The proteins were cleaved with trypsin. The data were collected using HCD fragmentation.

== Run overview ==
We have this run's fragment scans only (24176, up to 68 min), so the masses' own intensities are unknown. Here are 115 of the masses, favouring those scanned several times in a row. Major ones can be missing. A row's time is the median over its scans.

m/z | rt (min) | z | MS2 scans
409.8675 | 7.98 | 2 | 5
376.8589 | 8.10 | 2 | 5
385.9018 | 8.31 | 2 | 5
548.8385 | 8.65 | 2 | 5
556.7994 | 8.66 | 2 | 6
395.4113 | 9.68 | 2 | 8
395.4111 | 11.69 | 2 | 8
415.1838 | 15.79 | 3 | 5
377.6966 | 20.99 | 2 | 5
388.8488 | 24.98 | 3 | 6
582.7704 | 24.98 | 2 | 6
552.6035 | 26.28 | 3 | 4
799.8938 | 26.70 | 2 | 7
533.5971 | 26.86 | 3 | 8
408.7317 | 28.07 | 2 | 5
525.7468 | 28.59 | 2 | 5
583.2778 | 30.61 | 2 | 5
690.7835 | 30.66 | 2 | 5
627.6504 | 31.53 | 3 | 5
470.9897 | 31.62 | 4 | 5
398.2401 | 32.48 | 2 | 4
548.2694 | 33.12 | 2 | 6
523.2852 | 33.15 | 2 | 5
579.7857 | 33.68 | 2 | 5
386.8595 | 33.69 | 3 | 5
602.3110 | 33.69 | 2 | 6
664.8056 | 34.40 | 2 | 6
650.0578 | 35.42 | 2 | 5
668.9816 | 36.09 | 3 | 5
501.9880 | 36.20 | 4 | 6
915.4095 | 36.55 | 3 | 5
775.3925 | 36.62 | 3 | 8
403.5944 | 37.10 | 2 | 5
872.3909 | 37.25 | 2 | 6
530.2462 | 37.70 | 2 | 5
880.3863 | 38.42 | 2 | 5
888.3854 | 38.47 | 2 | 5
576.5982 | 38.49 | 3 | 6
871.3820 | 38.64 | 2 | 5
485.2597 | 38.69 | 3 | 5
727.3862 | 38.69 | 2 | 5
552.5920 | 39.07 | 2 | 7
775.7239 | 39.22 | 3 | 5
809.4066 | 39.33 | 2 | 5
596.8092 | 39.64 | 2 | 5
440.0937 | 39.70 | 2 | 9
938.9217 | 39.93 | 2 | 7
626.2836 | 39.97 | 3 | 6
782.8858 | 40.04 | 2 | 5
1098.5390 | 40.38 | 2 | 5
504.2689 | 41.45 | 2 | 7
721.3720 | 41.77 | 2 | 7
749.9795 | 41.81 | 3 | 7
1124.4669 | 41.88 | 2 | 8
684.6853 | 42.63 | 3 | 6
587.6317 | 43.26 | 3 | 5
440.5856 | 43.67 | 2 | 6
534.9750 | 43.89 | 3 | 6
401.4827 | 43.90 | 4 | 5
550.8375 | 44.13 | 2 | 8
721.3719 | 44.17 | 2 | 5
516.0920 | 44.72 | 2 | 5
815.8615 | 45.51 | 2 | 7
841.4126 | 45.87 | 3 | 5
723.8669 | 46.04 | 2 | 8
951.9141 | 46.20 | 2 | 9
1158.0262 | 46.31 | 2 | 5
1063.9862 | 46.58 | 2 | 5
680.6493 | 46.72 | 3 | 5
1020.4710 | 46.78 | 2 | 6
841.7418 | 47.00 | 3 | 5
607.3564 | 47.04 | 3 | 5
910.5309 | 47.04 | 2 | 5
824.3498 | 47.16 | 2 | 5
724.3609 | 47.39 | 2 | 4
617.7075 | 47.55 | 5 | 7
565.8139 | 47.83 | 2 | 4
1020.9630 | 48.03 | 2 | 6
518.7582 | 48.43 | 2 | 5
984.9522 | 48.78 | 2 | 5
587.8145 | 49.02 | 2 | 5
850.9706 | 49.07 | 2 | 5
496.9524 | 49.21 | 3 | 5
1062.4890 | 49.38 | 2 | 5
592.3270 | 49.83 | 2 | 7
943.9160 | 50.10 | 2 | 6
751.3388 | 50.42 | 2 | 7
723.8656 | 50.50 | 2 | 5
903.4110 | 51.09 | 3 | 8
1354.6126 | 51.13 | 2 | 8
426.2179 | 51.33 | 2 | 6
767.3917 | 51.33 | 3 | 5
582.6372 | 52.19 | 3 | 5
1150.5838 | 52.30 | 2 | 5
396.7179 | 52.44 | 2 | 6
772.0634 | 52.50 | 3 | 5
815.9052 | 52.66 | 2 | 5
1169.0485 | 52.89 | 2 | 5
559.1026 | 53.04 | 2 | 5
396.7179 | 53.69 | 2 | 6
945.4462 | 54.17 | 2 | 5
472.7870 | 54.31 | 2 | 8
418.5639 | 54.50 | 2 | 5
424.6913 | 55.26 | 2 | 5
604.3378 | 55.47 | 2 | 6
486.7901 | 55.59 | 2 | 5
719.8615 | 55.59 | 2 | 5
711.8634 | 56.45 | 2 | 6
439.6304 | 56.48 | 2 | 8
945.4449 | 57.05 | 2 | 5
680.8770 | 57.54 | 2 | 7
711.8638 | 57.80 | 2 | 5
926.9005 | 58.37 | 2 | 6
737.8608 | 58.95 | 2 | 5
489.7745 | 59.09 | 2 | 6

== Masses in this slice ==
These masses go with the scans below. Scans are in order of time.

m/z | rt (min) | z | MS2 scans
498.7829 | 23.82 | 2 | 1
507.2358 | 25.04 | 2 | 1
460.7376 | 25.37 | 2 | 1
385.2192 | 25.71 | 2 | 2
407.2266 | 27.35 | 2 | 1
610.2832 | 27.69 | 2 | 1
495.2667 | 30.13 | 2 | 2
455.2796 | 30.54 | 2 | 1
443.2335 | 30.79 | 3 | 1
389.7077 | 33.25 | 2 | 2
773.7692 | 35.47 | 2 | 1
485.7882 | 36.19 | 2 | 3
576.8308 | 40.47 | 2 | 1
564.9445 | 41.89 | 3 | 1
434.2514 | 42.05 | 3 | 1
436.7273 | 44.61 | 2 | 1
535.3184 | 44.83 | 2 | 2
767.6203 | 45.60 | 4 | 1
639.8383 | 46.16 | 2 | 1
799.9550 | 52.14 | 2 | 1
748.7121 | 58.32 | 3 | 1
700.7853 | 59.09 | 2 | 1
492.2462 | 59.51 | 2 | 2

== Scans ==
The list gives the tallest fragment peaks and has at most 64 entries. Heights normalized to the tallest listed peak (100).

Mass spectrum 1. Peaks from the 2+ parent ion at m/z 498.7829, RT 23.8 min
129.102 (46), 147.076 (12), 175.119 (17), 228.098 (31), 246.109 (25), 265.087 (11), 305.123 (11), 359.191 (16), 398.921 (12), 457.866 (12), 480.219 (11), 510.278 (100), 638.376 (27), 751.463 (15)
Peptide call: SSALKPHTR
ID confidence: almost certain
Competing matches: -
What each peak is: a2 147.076 | y1 175.119 | b3-H2O 228.098 | b3 246.109 | b4 359.191 | y4 510.278 | y5 638.376 | y6 751.463

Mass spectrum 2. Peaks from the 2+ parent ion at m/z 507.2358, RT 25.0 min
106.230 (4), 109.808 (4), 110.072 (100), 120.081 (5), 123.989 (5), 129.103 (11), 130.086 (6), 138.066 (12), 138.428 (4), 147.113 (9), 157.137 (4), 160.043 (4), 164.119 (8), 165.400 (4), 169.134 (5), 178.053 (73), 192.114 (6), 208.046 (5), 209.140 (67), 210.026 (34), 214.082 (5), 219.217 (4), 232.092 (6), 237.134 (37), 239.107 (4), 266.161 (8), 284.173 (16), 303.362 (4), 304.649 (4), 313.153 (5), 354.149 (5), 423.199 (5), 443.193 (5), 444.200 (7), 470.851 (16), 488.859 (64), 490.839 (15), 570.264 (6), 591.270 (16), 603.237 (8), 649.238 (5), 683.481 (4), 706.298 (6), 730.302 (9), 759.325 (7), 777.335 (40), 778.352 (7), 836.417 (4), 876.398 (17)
Peptide call: HVADFC(cam)HK
ID confidence: almost certain
Competing matches: -
What each peak is: immonium H 110.072 | immonium F 120.081 | y1-H2O 129.103 | y1-NH3 130.086 | y1 147.113 | a2 209.140 | b2 237.134 | y2-H2O 266.161 | y2 284.173 | b4 423.199 | y3 444.200 | b5 570.264 | y4 591.270 | y5 706.298 | b6 730.302 | y6-H2O 759.325 | y6 777.335 | y7 876.398

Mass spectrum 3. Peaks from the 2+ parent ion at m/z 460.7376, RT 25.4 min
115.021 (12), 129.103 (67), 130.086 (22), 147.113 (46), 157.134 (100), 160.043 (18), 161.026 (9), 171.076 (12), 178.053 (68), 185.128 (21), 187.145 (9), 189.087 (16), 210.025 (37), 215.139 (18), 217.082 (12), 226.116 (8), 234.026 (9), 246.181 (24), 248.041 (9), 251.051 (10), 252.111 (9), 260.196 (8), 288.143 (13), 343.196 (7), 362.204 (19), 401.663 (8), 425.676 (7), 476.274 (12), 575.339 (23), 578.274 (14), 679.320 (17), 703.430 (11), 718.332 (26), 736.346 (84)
Peptide call: AIGTTDGTGK
ID confidence: almost certain
Competing matches: -
What each peak is: y1-H2O 129.103 | y1-NH3 130.086 | y1 147.113 | a2 157.134 | b2 185.128 | int. TD-CO 189.087 | int. TD 217.082 | b4 343.196 | y4 362.204 | y6 578.274 | y7 679.320 | y8-H2O 718.332 | y8 736.346

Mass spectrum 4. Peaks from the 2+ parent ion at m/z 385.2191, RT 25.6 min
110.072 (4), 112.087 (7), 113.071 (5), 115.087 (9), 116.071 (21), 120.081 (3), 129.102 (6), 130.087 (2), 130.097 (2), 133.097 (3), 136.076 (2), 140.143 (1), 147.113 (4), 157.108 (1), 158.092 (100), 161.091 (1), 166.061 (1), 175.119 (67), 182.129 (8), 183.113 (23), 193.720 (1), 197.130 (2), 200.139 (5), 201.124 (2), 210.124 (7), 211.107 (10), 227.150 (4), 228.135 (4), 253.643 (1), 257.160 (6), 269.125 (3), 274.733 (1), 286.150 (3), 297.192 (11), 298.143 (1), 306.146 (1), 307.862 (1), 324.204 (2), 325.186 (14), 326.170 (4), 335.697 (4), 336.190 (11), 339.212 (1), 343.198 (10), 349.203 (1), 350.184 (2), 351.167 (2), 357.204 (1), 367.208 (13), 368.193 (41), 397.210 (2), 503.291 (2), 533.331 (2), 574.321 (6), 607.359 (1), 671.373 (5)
Peptide call: unknown

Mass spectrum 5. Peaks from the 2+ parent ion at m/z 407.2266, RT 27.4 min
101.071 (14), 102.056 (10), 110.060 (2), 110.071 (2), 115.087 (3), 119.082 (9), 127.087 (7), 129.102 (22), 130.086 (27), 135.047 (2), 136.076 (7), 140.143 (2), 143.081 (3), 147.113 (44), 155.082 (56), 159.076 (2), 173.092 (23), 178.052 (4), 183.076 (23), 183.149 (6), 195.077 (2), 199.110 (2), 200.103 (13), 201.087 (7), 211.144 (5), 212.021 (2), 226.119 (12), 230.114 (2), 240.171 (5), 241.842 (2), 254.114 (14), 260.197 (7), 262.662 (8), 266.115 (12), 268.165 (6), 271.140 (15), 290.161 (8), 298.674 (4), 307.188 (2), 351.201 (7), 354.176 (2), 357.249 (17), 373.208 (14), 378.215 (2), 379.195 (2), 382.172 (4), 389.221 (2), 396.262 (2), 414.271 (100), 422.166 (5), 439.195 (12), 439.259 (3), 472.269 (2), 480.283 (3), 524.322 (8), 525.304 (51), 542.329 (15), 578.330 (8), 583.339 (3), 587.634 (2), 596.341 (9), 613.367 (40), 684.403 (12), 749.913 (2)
Peptide call: EAAQGPLK
ID confidence: almost certain
Competing matches: -
What each peak is: immonium Q 101.071 | a1 102.056 | int. AA-CO 115.087 | int. GP-CO 127.087 | y1-H2O 129.102 | y1-NH3 130.086 | int. AA 143.081 | y1 147.113 | int. GP 155.082 | a2 173.092 | b2-H2O 183.076 | int. PL-CO 183.149 | int. AQ 200.103 | b2 201.087 | int. PL 211.144 | b3-H2O 254.114 | y2 260.197 | int. GPL 268.165 | int. AAQ 271.140 | y6-NH3^2 298.674 | y6^2 307.188 | int. AQGP 354.176 | y3 357.249 | b4-H2O 382.172 | y4-H2O 396.262 | y4 414.271 | b5-H2O 439.195 | y5-NH3 525.304 | y5 542.329 | y6-NH3 596.341 | y6 613.367 | y7 684.403

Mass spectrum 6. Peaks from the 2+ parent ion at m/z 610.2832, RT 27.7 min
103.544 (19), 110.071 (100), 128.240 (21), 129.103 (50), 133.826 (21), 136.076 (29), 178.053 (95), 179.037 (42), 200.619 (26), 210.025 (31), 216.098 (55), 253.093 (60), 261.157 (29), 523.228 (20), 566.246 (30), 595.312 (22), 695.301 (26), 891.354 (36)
Peptide call: HDEAIETYNK
ID confidence: highly likely
Competing matches: -
What each peak is: immonium H 110.071 | y1-H2O 129.103 | immonium Y 136.076 | b2 253.093 | y2 261.157 | b5 566.246 | b6 695.301

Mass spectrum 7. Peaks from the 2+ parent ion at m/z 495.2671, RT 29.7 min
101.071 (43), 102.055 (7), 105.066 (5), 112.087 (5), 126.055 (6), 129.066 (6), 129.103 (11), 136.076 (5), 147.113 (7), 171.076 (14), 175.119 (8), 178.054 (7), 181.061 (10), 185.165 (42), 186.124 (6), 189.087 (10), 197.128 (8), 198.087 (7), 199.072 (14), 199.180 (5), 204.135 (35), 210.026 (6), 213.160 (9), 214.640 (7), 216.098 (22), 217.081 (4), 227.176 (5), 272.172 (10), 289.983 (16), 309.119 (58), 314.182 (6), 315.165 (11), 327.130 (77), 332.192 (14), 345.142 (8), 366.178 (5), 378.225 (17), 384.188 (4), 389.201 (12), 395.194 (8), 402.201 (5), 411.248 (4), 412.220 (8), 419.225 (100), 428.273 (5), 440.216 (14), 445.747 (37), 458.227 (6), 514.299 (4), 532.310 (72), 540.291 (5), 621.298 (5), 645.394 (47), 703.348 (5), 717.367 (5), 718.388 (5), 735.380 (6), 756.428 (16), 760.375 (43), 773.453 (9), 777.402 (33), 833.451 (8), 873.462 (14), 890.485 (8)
Peptide call: ESQLISQGK
ID confidence: almost certain
Competing matches: -
What each peak is: immonium Q 101.071 | a1 102.055 | y1-H2O 129.103 | y1 147.113 | y2-H2O 186.124 | a2 189.087 | int. SQ-H2O 198.087 | b2-H2O 199.072 | int. LI-CO 199.180 | y2 204.135 | int. SQ 216.098 | b2 217.081 | int. LI 227.176 | y3-H2O 314.182 | y3-NH3 315.165 | b3-H2O 327.130 | y3 332.192 | b3 345.142 | y7-H2O^2 378.225 | y4-NH3 402.201 | y4 419.225 | b4-H2O 440.216 | b4 458.227 | y5-H2O 514.299 | y5 532.310 | y6 645.394 | y7-NH3 756.428 | y7 773.453

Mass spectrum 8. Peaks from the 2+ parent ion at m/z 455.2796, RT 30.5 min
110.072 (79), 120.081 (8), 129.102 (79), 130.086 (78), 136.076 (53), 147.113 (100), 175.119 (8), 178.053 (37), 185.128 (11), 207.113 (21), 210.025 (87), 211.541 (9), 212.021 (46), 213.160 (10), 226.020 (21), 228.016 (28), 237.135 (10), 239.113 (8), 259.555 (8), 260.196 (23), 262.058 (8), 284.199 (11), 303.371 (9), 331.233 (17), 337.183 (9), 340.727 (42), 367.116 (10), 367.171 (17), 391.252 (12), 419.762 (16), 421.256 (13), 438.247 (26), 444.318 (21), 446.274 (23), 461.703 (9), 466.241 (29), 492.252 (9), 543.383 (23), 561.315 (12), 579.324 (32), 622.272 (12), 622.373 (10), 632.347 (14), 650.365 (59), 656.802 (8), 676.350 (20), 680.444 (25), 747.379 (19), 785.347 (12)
Peptide call: AGTHVLAIK
ID confidence: almost certain
Competing matches: -
What each peak is: immonium H 110.072 | y1-H2O 129.102 | y1-NH3 130.086 | y1 147.113 | int. LA 185.128 | int. VL 213.160 | int. HV 237.135 | int. TH 239.113 | y2 260.196 | int. VLA 284.199 | y3 331.233 | y6^2 340.727 | b4 367.171 | y7^2 391.252 | y8^2 419.762 | int. HVLA 421.256 | a5 438.247 | y4 444.318 | prec-H2O^2 446.274 | b5 466.241 | y5 543.383 | b6-H2O 561.315 | b6 579.324 | b7-H2O 632.347 | b7 650.365 | y6 680.444

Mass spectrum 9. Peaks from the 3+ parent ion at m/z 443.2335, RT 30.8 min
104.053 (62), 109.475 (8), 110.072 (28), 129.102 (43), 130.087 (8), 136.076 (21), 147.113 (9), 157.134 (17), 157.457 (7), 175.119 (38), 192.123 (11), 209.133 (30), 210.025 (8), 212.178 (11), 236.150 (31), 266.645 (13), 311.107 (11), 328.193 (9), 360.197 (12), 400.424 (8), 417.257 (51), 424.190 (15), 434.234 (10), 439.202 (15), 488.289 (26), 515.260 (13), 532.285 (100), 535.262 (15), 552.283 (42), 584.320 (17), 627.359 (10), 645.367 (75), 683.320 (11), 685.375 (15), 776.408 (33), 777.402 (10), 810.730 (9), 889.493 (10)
Peptide call: KM(ox)YLMLDNKR
ID confidence: almost certain
Competing matches: -
What each peak is: immonium M 104.053 | immonium Y 136.076 | y1 175.119 | y3^2 209.133 | y4^2 266.645 | int. M(ox)Y 311.107 | y3 417.257 | int. M(ox)YL 424.190 | b3 439.202 | b4-CH4SO 488.289 | y4-NH3 515.260 | y4 532.285 | b4-NH3 535.262 | b4 552.283 | y5-H2O 627.359 | y5 645.367 | b5 683.320 | y6 776.408 | y7 889.493

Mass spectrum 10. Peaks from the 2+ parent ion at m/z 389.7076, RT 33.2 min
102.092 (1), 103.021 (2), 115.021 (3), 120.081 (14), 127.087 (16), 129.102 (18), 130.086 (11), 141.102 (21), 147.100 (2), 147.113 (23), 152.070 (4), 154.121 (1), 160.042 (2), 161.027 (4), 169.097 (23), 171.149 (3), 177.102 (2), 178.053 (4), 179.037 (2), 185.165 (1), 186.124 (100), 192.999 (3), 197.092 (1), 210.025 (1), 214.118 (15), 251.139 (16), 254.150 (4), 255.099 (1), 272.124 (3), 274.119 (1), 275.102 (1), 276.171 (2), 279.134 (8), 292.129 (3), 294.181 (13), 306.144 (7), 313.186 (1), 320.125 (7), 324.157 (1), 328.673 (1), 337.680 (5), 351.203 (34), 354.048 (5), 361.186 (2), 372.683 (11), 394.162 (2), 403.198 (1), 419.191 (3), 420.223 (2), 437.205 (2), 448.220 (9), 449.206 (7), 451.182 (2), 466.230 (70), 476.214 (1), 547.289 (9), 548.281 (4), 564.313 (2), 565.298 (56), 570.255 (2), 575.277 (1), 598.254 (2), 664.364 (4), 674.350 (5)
Peptide call: NVVN(deam)GFK
ID confidence: almost certain
Competing matches: -
What each peak is: immonium F 120.081 | y1-H2O 129.102 | y1-NH3 130.086 | y1 147.113 | a2 186.124 | b2-NH3 197.092 | b2 214.118 | int. VN(deam)G 272.124 | y2-H2O 276.171 | y2 294.181 | b3 313.186 | int. N(deam)GF 320.125 | y3 351.203 | int. VN(deam)GF 419.191 | y4-H2O 448.220 | y4-NH3 449.206 | y4 466.230 | y5 565.298 | y6 664.364

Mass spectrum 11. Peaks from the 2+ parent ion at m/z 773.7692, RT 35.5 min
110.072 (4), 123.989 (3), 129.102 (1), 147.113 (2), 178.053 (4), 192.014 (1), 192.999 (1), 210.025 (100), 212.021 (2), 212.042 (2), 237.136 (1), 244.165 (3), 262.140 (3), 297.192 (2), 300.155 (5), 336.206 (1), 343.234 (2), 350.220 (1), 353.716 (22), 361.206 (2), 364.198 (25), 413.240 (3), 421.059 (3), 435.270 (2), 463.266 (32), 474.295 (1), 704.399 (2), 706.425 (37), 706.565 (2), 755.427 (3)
Peptide call: no peptide assigned

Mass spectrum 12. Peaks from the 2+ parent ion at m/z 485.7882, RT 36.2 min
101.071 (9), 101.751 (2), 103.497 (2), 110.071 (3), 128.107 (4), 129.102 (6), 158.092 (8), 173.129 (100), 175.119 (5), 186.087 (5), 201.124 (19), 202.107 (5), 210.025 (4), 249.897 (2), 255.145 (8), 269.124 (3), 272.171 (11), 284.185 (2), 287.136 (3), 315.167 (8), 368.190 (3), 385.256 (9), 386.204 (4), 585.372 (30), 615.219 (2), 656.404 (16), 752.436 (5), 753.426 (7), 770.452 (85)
Peptide call: TVNATVLPR
ID confidence: almost certain
Competing matches: -
What each peak is: y1-NH3 158.092 | a2 173.129 | y1 175.119 | int. NA 186.087 | b2 201.124 | y2-NH3 255.145 | int. NAT-H2O 269.124 | y2 272.171 | y5-H2O^2 284.185 | int. NAT 287.136 | b3 315.167 | b4-H2O 368.190 | y3 385.256 | b4 386.204 | y5 585.372 | y6 656.404 | y7-H2O 752.436 | y7-NH3 753.426 | y7 770.452

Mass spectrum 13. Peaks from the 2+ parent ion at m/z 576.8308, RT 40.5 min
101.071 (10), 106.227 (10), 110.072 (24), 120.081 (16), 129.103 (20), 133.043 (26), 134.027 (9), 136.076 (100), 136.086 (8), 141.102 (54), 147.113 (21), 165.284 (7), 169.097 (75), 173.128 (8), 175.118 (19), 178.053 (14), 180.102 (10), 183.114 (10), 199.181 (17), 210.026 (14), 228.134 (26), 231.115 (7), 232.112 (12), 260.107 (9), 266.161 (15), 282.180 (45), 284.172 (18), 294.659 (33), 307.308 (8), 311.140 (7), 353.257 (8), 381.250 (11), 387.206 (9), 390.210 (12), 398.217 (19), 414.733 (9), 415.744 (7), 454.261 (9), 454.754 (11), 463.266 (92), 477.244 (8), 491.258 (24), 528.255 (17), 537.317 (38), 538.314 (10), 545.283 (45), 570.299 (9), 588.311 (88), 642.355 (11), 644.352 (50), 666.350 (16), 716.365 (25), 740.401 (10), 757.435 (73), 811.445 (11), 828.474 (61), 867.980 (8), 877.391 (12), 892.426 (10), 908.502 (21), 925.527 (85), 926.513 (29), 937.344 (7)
Peptide call: AGVPALVFNHK
ID confidence: almost certain
Competing matches: -
What each peak is: a2 101.071 | immonium H 110.072 | immonium F 120.081 | y1-H2O 129.103 | int. PA-CO 141.102 | y1 147.113 | int. PA 169.097 | b3 228.134 | y2-H2O 266.161 | int. PAL 282.180 | y2 284.172 | int. VPAL 381.250 | y3 398.217 | y8-NH3^2 454.754 | y8^2 463.266 | y4-NH3 528.255 | y4 545.283 | y5 644.352 | y6 757.435 | y7-NH3 811.445 | y7 828.474 | y8-NH3 908.502 | y8 925.527

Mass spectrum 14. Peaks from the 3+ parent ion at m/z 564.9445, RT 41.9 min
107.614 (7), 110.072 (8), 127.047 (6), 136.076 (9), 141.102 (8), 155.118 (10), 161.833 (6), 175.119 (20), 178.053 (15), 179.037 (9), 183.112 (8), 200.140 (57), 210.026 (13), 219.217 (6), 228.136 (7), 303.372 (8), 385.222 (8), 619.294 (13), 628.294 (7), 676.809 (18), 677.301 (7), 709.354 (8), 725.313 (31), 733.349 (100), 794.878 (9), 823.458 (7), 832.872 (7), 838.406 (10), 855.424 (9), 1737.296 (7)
Peptide call: NILDRNEIEEYER
ID confidence: almost certain
Competing matches: -
What each peak is: immonium Y 136.076 | y1 175.119 | a2 200.140 | b2 228.136 | int. LDR 385.222 | y9^2 619.294 | y10^2 676.809 | b6-NH3 709.354 | y5 725.313 | y11^2 733.349 | y6 838.406 | b7 855.424

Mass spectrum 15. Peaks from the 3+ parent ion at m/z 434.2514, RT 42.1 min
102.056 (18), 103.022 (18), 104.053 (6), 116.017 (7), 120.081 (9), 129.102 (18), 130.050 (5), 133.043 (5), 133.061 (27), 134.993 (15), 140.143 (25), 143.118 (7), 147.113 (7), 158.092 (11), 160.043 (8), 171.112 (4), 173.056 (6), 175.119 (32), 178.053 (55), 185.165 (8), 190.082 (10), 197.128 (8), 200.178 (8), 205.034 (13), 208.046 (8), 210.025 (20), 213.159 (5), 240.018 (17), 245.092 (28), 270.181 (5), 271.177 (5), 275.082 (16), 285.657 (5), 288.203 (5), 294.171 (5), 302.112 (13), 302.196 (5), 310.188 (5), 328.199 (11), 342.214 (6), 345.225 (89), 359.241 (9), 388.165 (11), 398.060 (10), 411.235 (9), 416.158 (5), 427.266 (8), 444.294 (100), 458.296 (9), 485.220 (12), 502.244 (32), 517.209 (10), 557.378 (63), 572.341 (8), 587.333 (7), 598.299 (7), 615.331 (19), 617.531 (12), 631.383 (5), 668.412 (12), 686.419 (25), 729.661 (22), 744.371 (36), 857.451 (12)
Peptide call: KVNC(cam)LEIVGLR
ID confidence: almost certain
Competing matches: -
What each peak is: immonium E 102.056 | immonium C(cam) 133.043 | int. GL-CO 143.118 | y1-NH3 158.092 | int. GL 171.112 | y1 175.119 | int. IV-CO 185.165 | a2 200.178 | int. IV 213.159 | int. IVG 270.181 | y2-NH3 271.177 | int. NC(cam) 275.082 | y2 288.203 | y3-NH3 328.199 | b3 342.214 | y3 345.225 | int. NC(cam)L 388.165 | y4-NH3 427.266 | y4 444.294 | b4-NH3 485.220 | b4 502.244 | int. NC(cam)LE 517.209 | y5 557.378 | a5 587.333 | b5-NH3 598.299 | b5 615.331 | y6-H2O 668.412 | y6 686.419 | b6 744.371 | b7 857.451

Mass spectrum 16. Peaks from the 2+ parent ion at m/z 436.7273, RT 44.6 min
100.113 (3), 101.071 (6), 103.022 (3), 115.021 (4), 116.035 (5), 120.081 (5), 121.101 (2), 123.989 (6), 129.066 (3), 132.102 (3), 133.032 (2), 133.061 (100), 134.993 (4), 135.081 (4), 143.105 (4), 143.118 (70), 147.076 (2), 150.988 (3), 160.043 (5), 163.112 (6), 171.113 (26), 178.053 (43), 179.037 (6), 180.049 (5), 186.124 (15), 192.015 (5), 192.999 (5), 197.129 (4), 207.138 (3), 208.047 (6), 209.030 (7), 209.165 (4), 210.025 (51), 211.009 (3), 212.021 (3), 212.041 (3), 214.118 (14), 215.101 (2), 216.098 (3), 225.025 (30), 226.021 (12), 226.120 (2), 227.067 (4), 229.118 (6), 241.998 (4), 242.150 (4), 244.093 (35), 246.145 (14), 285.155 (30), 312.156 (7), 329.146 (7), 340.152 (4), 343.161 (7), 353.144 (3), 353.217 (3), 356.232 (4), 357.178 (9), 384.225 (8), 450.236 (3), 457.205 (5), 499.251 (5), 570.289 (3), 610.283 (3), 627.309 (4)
Peptide call: GLNVDQLN
ID confidence: almost certain
Competing matches: -
What each peak is: immonium Q 101.071 | y1-NH3 116.035 | y1 133.061 | a2 143.118 | b2 171.113 | int. NV-CO 186.124 | int. NV 214.118 | int. VD 215.101 | int. DQ-CO 216.098 | y2-NH3 229.118 | int. QL 242.150 | int. DQ 244.093 | y2 246.145 | b3 285.155 | int. NVD 329.146 | int. VDQ 343.161 | a4 356.232 | y3-NH3 357.178 | b4 384.225 | int. NVDQ 457.205 | b5 499.251 | y5-H2O 570.289 | b6-NH3 610.283 | b6 627.309

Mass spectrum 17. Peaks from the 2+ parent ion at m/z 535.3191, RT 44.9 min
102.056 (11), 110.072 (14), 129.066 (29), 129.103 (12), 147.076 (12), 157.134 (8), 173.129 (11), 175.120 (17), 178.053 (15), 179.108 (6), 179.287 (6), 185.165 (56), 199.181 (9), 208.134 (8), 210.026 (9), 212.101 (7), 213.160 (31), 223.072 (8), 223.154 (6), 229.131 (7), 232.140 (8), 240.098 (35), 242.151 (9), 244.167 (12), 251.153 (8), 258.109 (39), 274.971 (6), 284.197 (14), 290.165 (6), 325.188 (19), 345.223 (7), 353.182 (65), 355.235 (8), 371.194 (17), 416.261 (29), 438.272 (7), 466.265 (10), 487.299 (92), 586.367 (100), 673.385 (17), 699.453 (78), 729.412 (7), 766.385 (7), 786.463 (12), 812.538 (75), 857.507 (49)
Peptide call: EQLLVAAVAR
ID confidence: highly likely
Competing matches: -
What each peak is: a1 102.056 | y1 175.120 | int. LV-CO 185.165 | int. LV 213.160 | y2-NH3 229.131 | b2-H2O 240.098 | int. QL 242.151 | b2 258.109 | int. LVA 284.197 | y3 345.223 | b3-H2O 353.182 | int. QLL 355.235 | b3 371.194 | y4 416.261 | b4-H2O 466.265 | y5 487.299 | y6 586.367 | y7 699.453 | y8 812.538

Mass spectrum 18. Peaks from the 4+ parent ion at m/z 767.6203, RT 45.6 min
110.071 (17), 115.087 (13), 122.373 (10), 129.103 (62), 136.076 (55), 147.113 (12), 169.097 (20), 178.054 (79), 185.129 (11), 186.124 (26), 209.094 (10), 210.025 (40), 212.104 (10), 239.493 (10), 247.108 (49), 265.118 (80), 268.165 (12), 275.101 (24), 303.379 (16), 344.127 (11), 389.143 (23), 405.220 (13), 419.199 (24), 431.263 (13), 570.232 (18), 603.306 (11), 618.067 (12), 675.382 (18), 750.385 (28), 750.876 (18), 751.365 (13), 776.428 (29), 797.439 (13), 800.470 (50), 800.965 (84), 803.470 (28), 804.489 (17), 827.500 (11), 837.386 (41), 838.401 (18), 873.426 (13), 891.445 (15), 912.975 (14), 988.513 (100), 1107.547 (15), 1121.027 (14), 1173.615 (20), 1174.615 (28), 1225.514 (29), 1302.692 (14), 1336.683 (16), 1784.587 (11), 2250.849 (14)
Peptide call: EYNPAVHGPYDPARYYGKPDTPFGQVK picked at isotope +1
ID confidence: about even
Competing matches: EYN(deam)PAVHGPYDPARYYGKPDTPFGQVK (about even)
Deamidation and a 13C precursor both add about 1 Da.
What each peak is under the best match: immonium H 110.071 | y1-H2O 129.103 | immonium Y 136.076 | y1 147.113 | a2 265.118 | int. PAV 268.165 | b2-H2O 275.101 | b3-H2O 389.143 | y4 431.263 | y6 675.382 | y13^2 750.385 | y7 776.428 | y8 891.445 | y9 988.513 | y11 1173.615 | y11 iso1 1174.615 | b11-H2O 1225.514 | y12 1336.683

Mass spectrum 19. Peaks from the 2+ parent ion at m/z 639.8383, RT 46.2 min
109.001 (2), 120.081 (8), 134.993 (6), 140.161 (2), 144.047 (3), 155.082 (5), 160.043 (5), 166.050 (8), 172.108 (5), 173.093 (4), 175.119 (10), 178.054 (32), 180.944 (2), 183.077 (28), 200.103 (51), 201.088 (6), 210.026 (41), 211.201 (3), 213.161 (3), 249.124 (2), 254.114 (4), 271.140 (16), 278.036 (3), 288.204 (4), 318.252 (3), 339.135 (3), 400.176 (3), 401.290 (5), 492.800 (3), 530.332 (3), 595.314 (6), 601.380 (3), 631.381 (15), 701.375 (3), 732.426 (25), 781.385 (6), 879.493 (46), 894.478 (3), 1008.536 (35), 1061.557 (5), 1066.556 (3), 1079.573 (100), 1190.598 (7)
Peptide call: AQAEFTTEILR
ID confidence: almost certain
Competing matches: -
What each peak is: immonium F 120.081 | a2 172.108 | int. AE-CO 173.093 | y1 175.119 | b2-NH3 183.077 | b2 200.103 | int. AE 201.088 | int. FT 249.124 | b3-NH3 254.114 | b3 271.140 | y2 288.204 | y3 401.290 | y4 530.332 | y10-H2O^2 595.314 | y5 631.381 | y6 732.426 | y7 879.493 | y8 1008.536 | y9-H2O 1061.557 | y9 1079.573 | y10-NH3 1190.598

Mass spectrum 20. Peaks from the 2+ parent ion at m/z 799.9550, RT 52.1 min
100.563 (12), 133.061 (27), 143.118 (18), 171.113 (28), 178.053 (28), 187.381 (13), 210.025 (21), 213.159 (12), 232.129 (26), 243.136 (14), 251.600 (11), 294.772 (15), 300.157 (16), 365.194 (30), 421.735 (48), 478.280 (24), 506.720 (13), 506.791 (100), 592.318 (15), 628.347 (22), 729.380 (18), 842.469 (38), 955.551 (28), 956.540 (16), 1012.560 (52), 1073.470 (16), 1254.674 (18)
Peptide call: HLHNLNLIGIEIVN
ID confidence: almost certain
Competing matches: -
What each peak is: y1 133.061 | int. IG-CO 143.118 | int. IG 171.113 | int. IV 213.159 | y2 232.129 | int. IE 243.136 | int. GIE 300.157 | int. LHN 365.194 | b7^2 421.735 | b8^2 478.280 | b9^2 506.791 | b6 729.380 | b7 842.469 | b8 955.551 | b9 1012.560 | b11 1254.674

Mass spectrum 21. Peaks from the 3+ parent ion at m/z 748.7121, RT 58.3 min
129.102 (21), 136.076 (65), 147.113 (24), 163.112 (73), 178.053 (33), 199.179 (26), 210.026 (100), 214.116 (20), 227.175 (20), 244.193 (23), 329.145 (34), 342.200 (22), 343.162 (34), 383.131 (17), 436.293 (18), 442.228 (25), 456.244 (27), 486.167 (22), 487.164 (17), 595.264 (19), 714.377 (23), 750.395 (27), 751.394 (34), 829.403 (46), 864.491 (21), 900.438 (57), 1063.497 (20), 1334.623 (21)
Peptide call: VNDLILLGNGGDYADYQYLK
ID confidence: highly likely
Competing matches: -
What each peak is: y1-H2O 129.102 | immonium Y 136.076 | y1 147.113 | b2 214.116 | b3 329.145 | int. DLI 342.200 | int. NDL 343.162 | b4 442.228 | int. NDLI 456.244 | y5 714.377 | y6 829.403 | y7 900.438 | y8 1063.497

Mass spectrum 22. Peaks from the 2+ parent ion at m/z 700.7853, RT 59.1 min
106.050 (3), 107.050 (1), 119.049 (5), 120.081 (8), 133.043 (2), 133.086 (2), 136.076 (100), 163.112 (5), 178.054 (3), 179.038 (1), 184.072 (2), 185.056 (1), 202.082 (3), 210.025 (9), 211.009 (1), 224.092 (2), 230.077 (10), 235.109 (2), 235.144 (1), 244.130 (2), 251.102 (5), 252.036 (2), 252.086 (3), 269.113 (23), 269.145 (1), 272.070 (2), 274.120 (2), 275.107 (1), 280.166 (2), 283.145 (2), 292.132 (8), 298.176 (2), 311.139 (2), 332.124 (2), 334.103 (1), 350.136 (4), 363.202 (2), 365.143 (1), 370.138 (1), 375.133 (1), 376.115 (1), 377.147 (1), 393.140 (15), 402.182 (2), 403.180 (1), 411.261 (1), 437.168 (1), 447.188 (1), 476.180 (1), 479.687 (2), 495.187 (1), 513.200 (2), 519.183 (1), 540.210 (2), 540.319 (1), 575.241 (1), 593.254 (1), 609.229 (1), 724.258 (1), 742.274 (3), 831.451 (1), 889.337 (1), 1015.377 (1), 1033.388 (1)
Peptide call: NDYFSDFSGVYS
ID confidence: almost certain
Competing matches: -
What each peak is: y1 106.050 | immonium F 120.081 | immonium Y 136.076 | a2 202.082 | b2 230.077 | int. FS 235.109 | int. SGV 244.130 | y2-H2O 251.102 | y2 269.113 | int. YF-CO 283.145 | int. YF 311.139 | int. FSD-H2O 332.124 | int. FSD 350.136 | a3 365.143 | b3-H2O 375.133 | b3-NH3 376.115 | b3 393.140 | int. SDFS 437.168 | int. DYFS 513.200 | b4 540.210 | b5-H2O 609.229 | b6-H2O 724.258 | b6 742.274 | b7 889.337 | b9-H2O 1015.377 | b9 1033.388

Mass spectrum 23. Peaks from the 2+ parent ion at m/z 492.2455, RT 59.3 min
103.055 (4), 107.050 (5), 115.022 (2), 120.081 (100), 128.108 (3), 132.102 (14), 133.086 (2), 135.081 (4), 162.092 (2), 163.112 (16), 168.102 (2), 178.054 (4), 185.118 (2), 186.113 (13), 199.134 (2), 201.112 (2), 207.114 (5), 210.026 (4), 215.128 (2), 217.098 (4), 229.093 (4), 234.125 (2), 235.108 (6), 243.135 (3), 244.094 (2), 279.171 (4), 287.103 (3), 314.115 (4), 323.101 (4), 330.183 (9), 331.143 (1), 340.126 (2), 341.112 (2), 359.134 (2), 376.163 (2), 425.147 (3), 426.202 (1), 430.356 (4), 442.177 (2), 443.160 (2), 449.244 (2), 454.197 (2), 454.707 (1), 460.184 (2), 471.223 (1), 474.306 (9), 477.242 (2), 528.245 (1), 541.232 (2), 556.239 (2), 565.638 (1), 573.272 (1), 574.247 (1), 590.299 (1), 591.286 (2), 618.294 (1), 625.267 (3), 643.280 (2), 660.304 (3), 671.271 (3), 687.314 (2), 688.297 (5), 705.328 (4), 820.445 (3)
Peptide call: FSLENNFL
ID confidence: almost certain
Competing matches: -
What each peak is: immonium F 120.081 | y1 132.102 | a2 207.114 | b2-H2O 217.098 | int. NN 229.093 | b2 235.108 | int. LE 243.135 | int. EN 244.094 | y2 279.171 | b3-H2O 330.183 | int. NNF 376.163 | a4 449.244 | int. LENN 471.223 | b4 477.242 | b5-H2O 573.272 | b5-NH3 574.247 | b5 591.286 | y5-H2O 618.294 | b6-H2O 687.314 | b6-NH3 688.297 | b6 705.328

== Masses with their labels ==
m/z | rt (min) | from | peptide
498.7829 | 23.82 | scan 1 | SSALKPHTR
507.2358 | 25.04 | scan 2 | HVADFC(cam)HK
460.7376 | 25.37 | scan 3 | AIGTTDGTGK
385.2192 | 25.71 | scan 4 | not assigned
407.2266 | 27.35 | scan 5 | EAAQGPLK
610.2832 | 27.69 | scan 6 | HDEAIETYNK
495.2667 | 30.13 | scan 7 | ESQLISQGK
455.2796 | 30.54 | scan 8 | AGTHVLAIK
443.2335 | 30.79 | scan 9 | KM(ox)YLMLDNKR
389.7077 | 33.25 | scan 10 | NVVN(deam)GFK
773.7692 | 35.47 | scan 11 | not assigned
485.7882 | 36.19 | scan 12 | TVNATVLPR
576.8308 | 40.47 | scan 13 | AGVPALVFNHK
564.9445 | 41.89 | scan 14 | NILDRNEIEEYER
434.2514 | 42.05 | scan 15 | KVNC(cam)LEIVGLR
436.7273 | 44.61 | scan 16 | GLNVDQLN
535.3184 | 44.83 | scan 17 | EQLLVAAVAR
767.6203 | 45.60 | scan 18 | EYNPAVHGPYDPARYYGKPDTPFGQVK picked at isotope +1 (uncertain)
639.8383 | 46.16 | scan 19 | AQAEFTTEILR
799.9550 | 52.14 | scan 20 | HLHNLNLIGIEIVN
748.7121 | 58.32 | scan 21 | VNDLILLGNGGDYADYQYLK
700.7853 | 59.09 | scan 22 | NDYFSDFSGVYS
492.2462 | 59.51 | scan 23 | FSLENNFL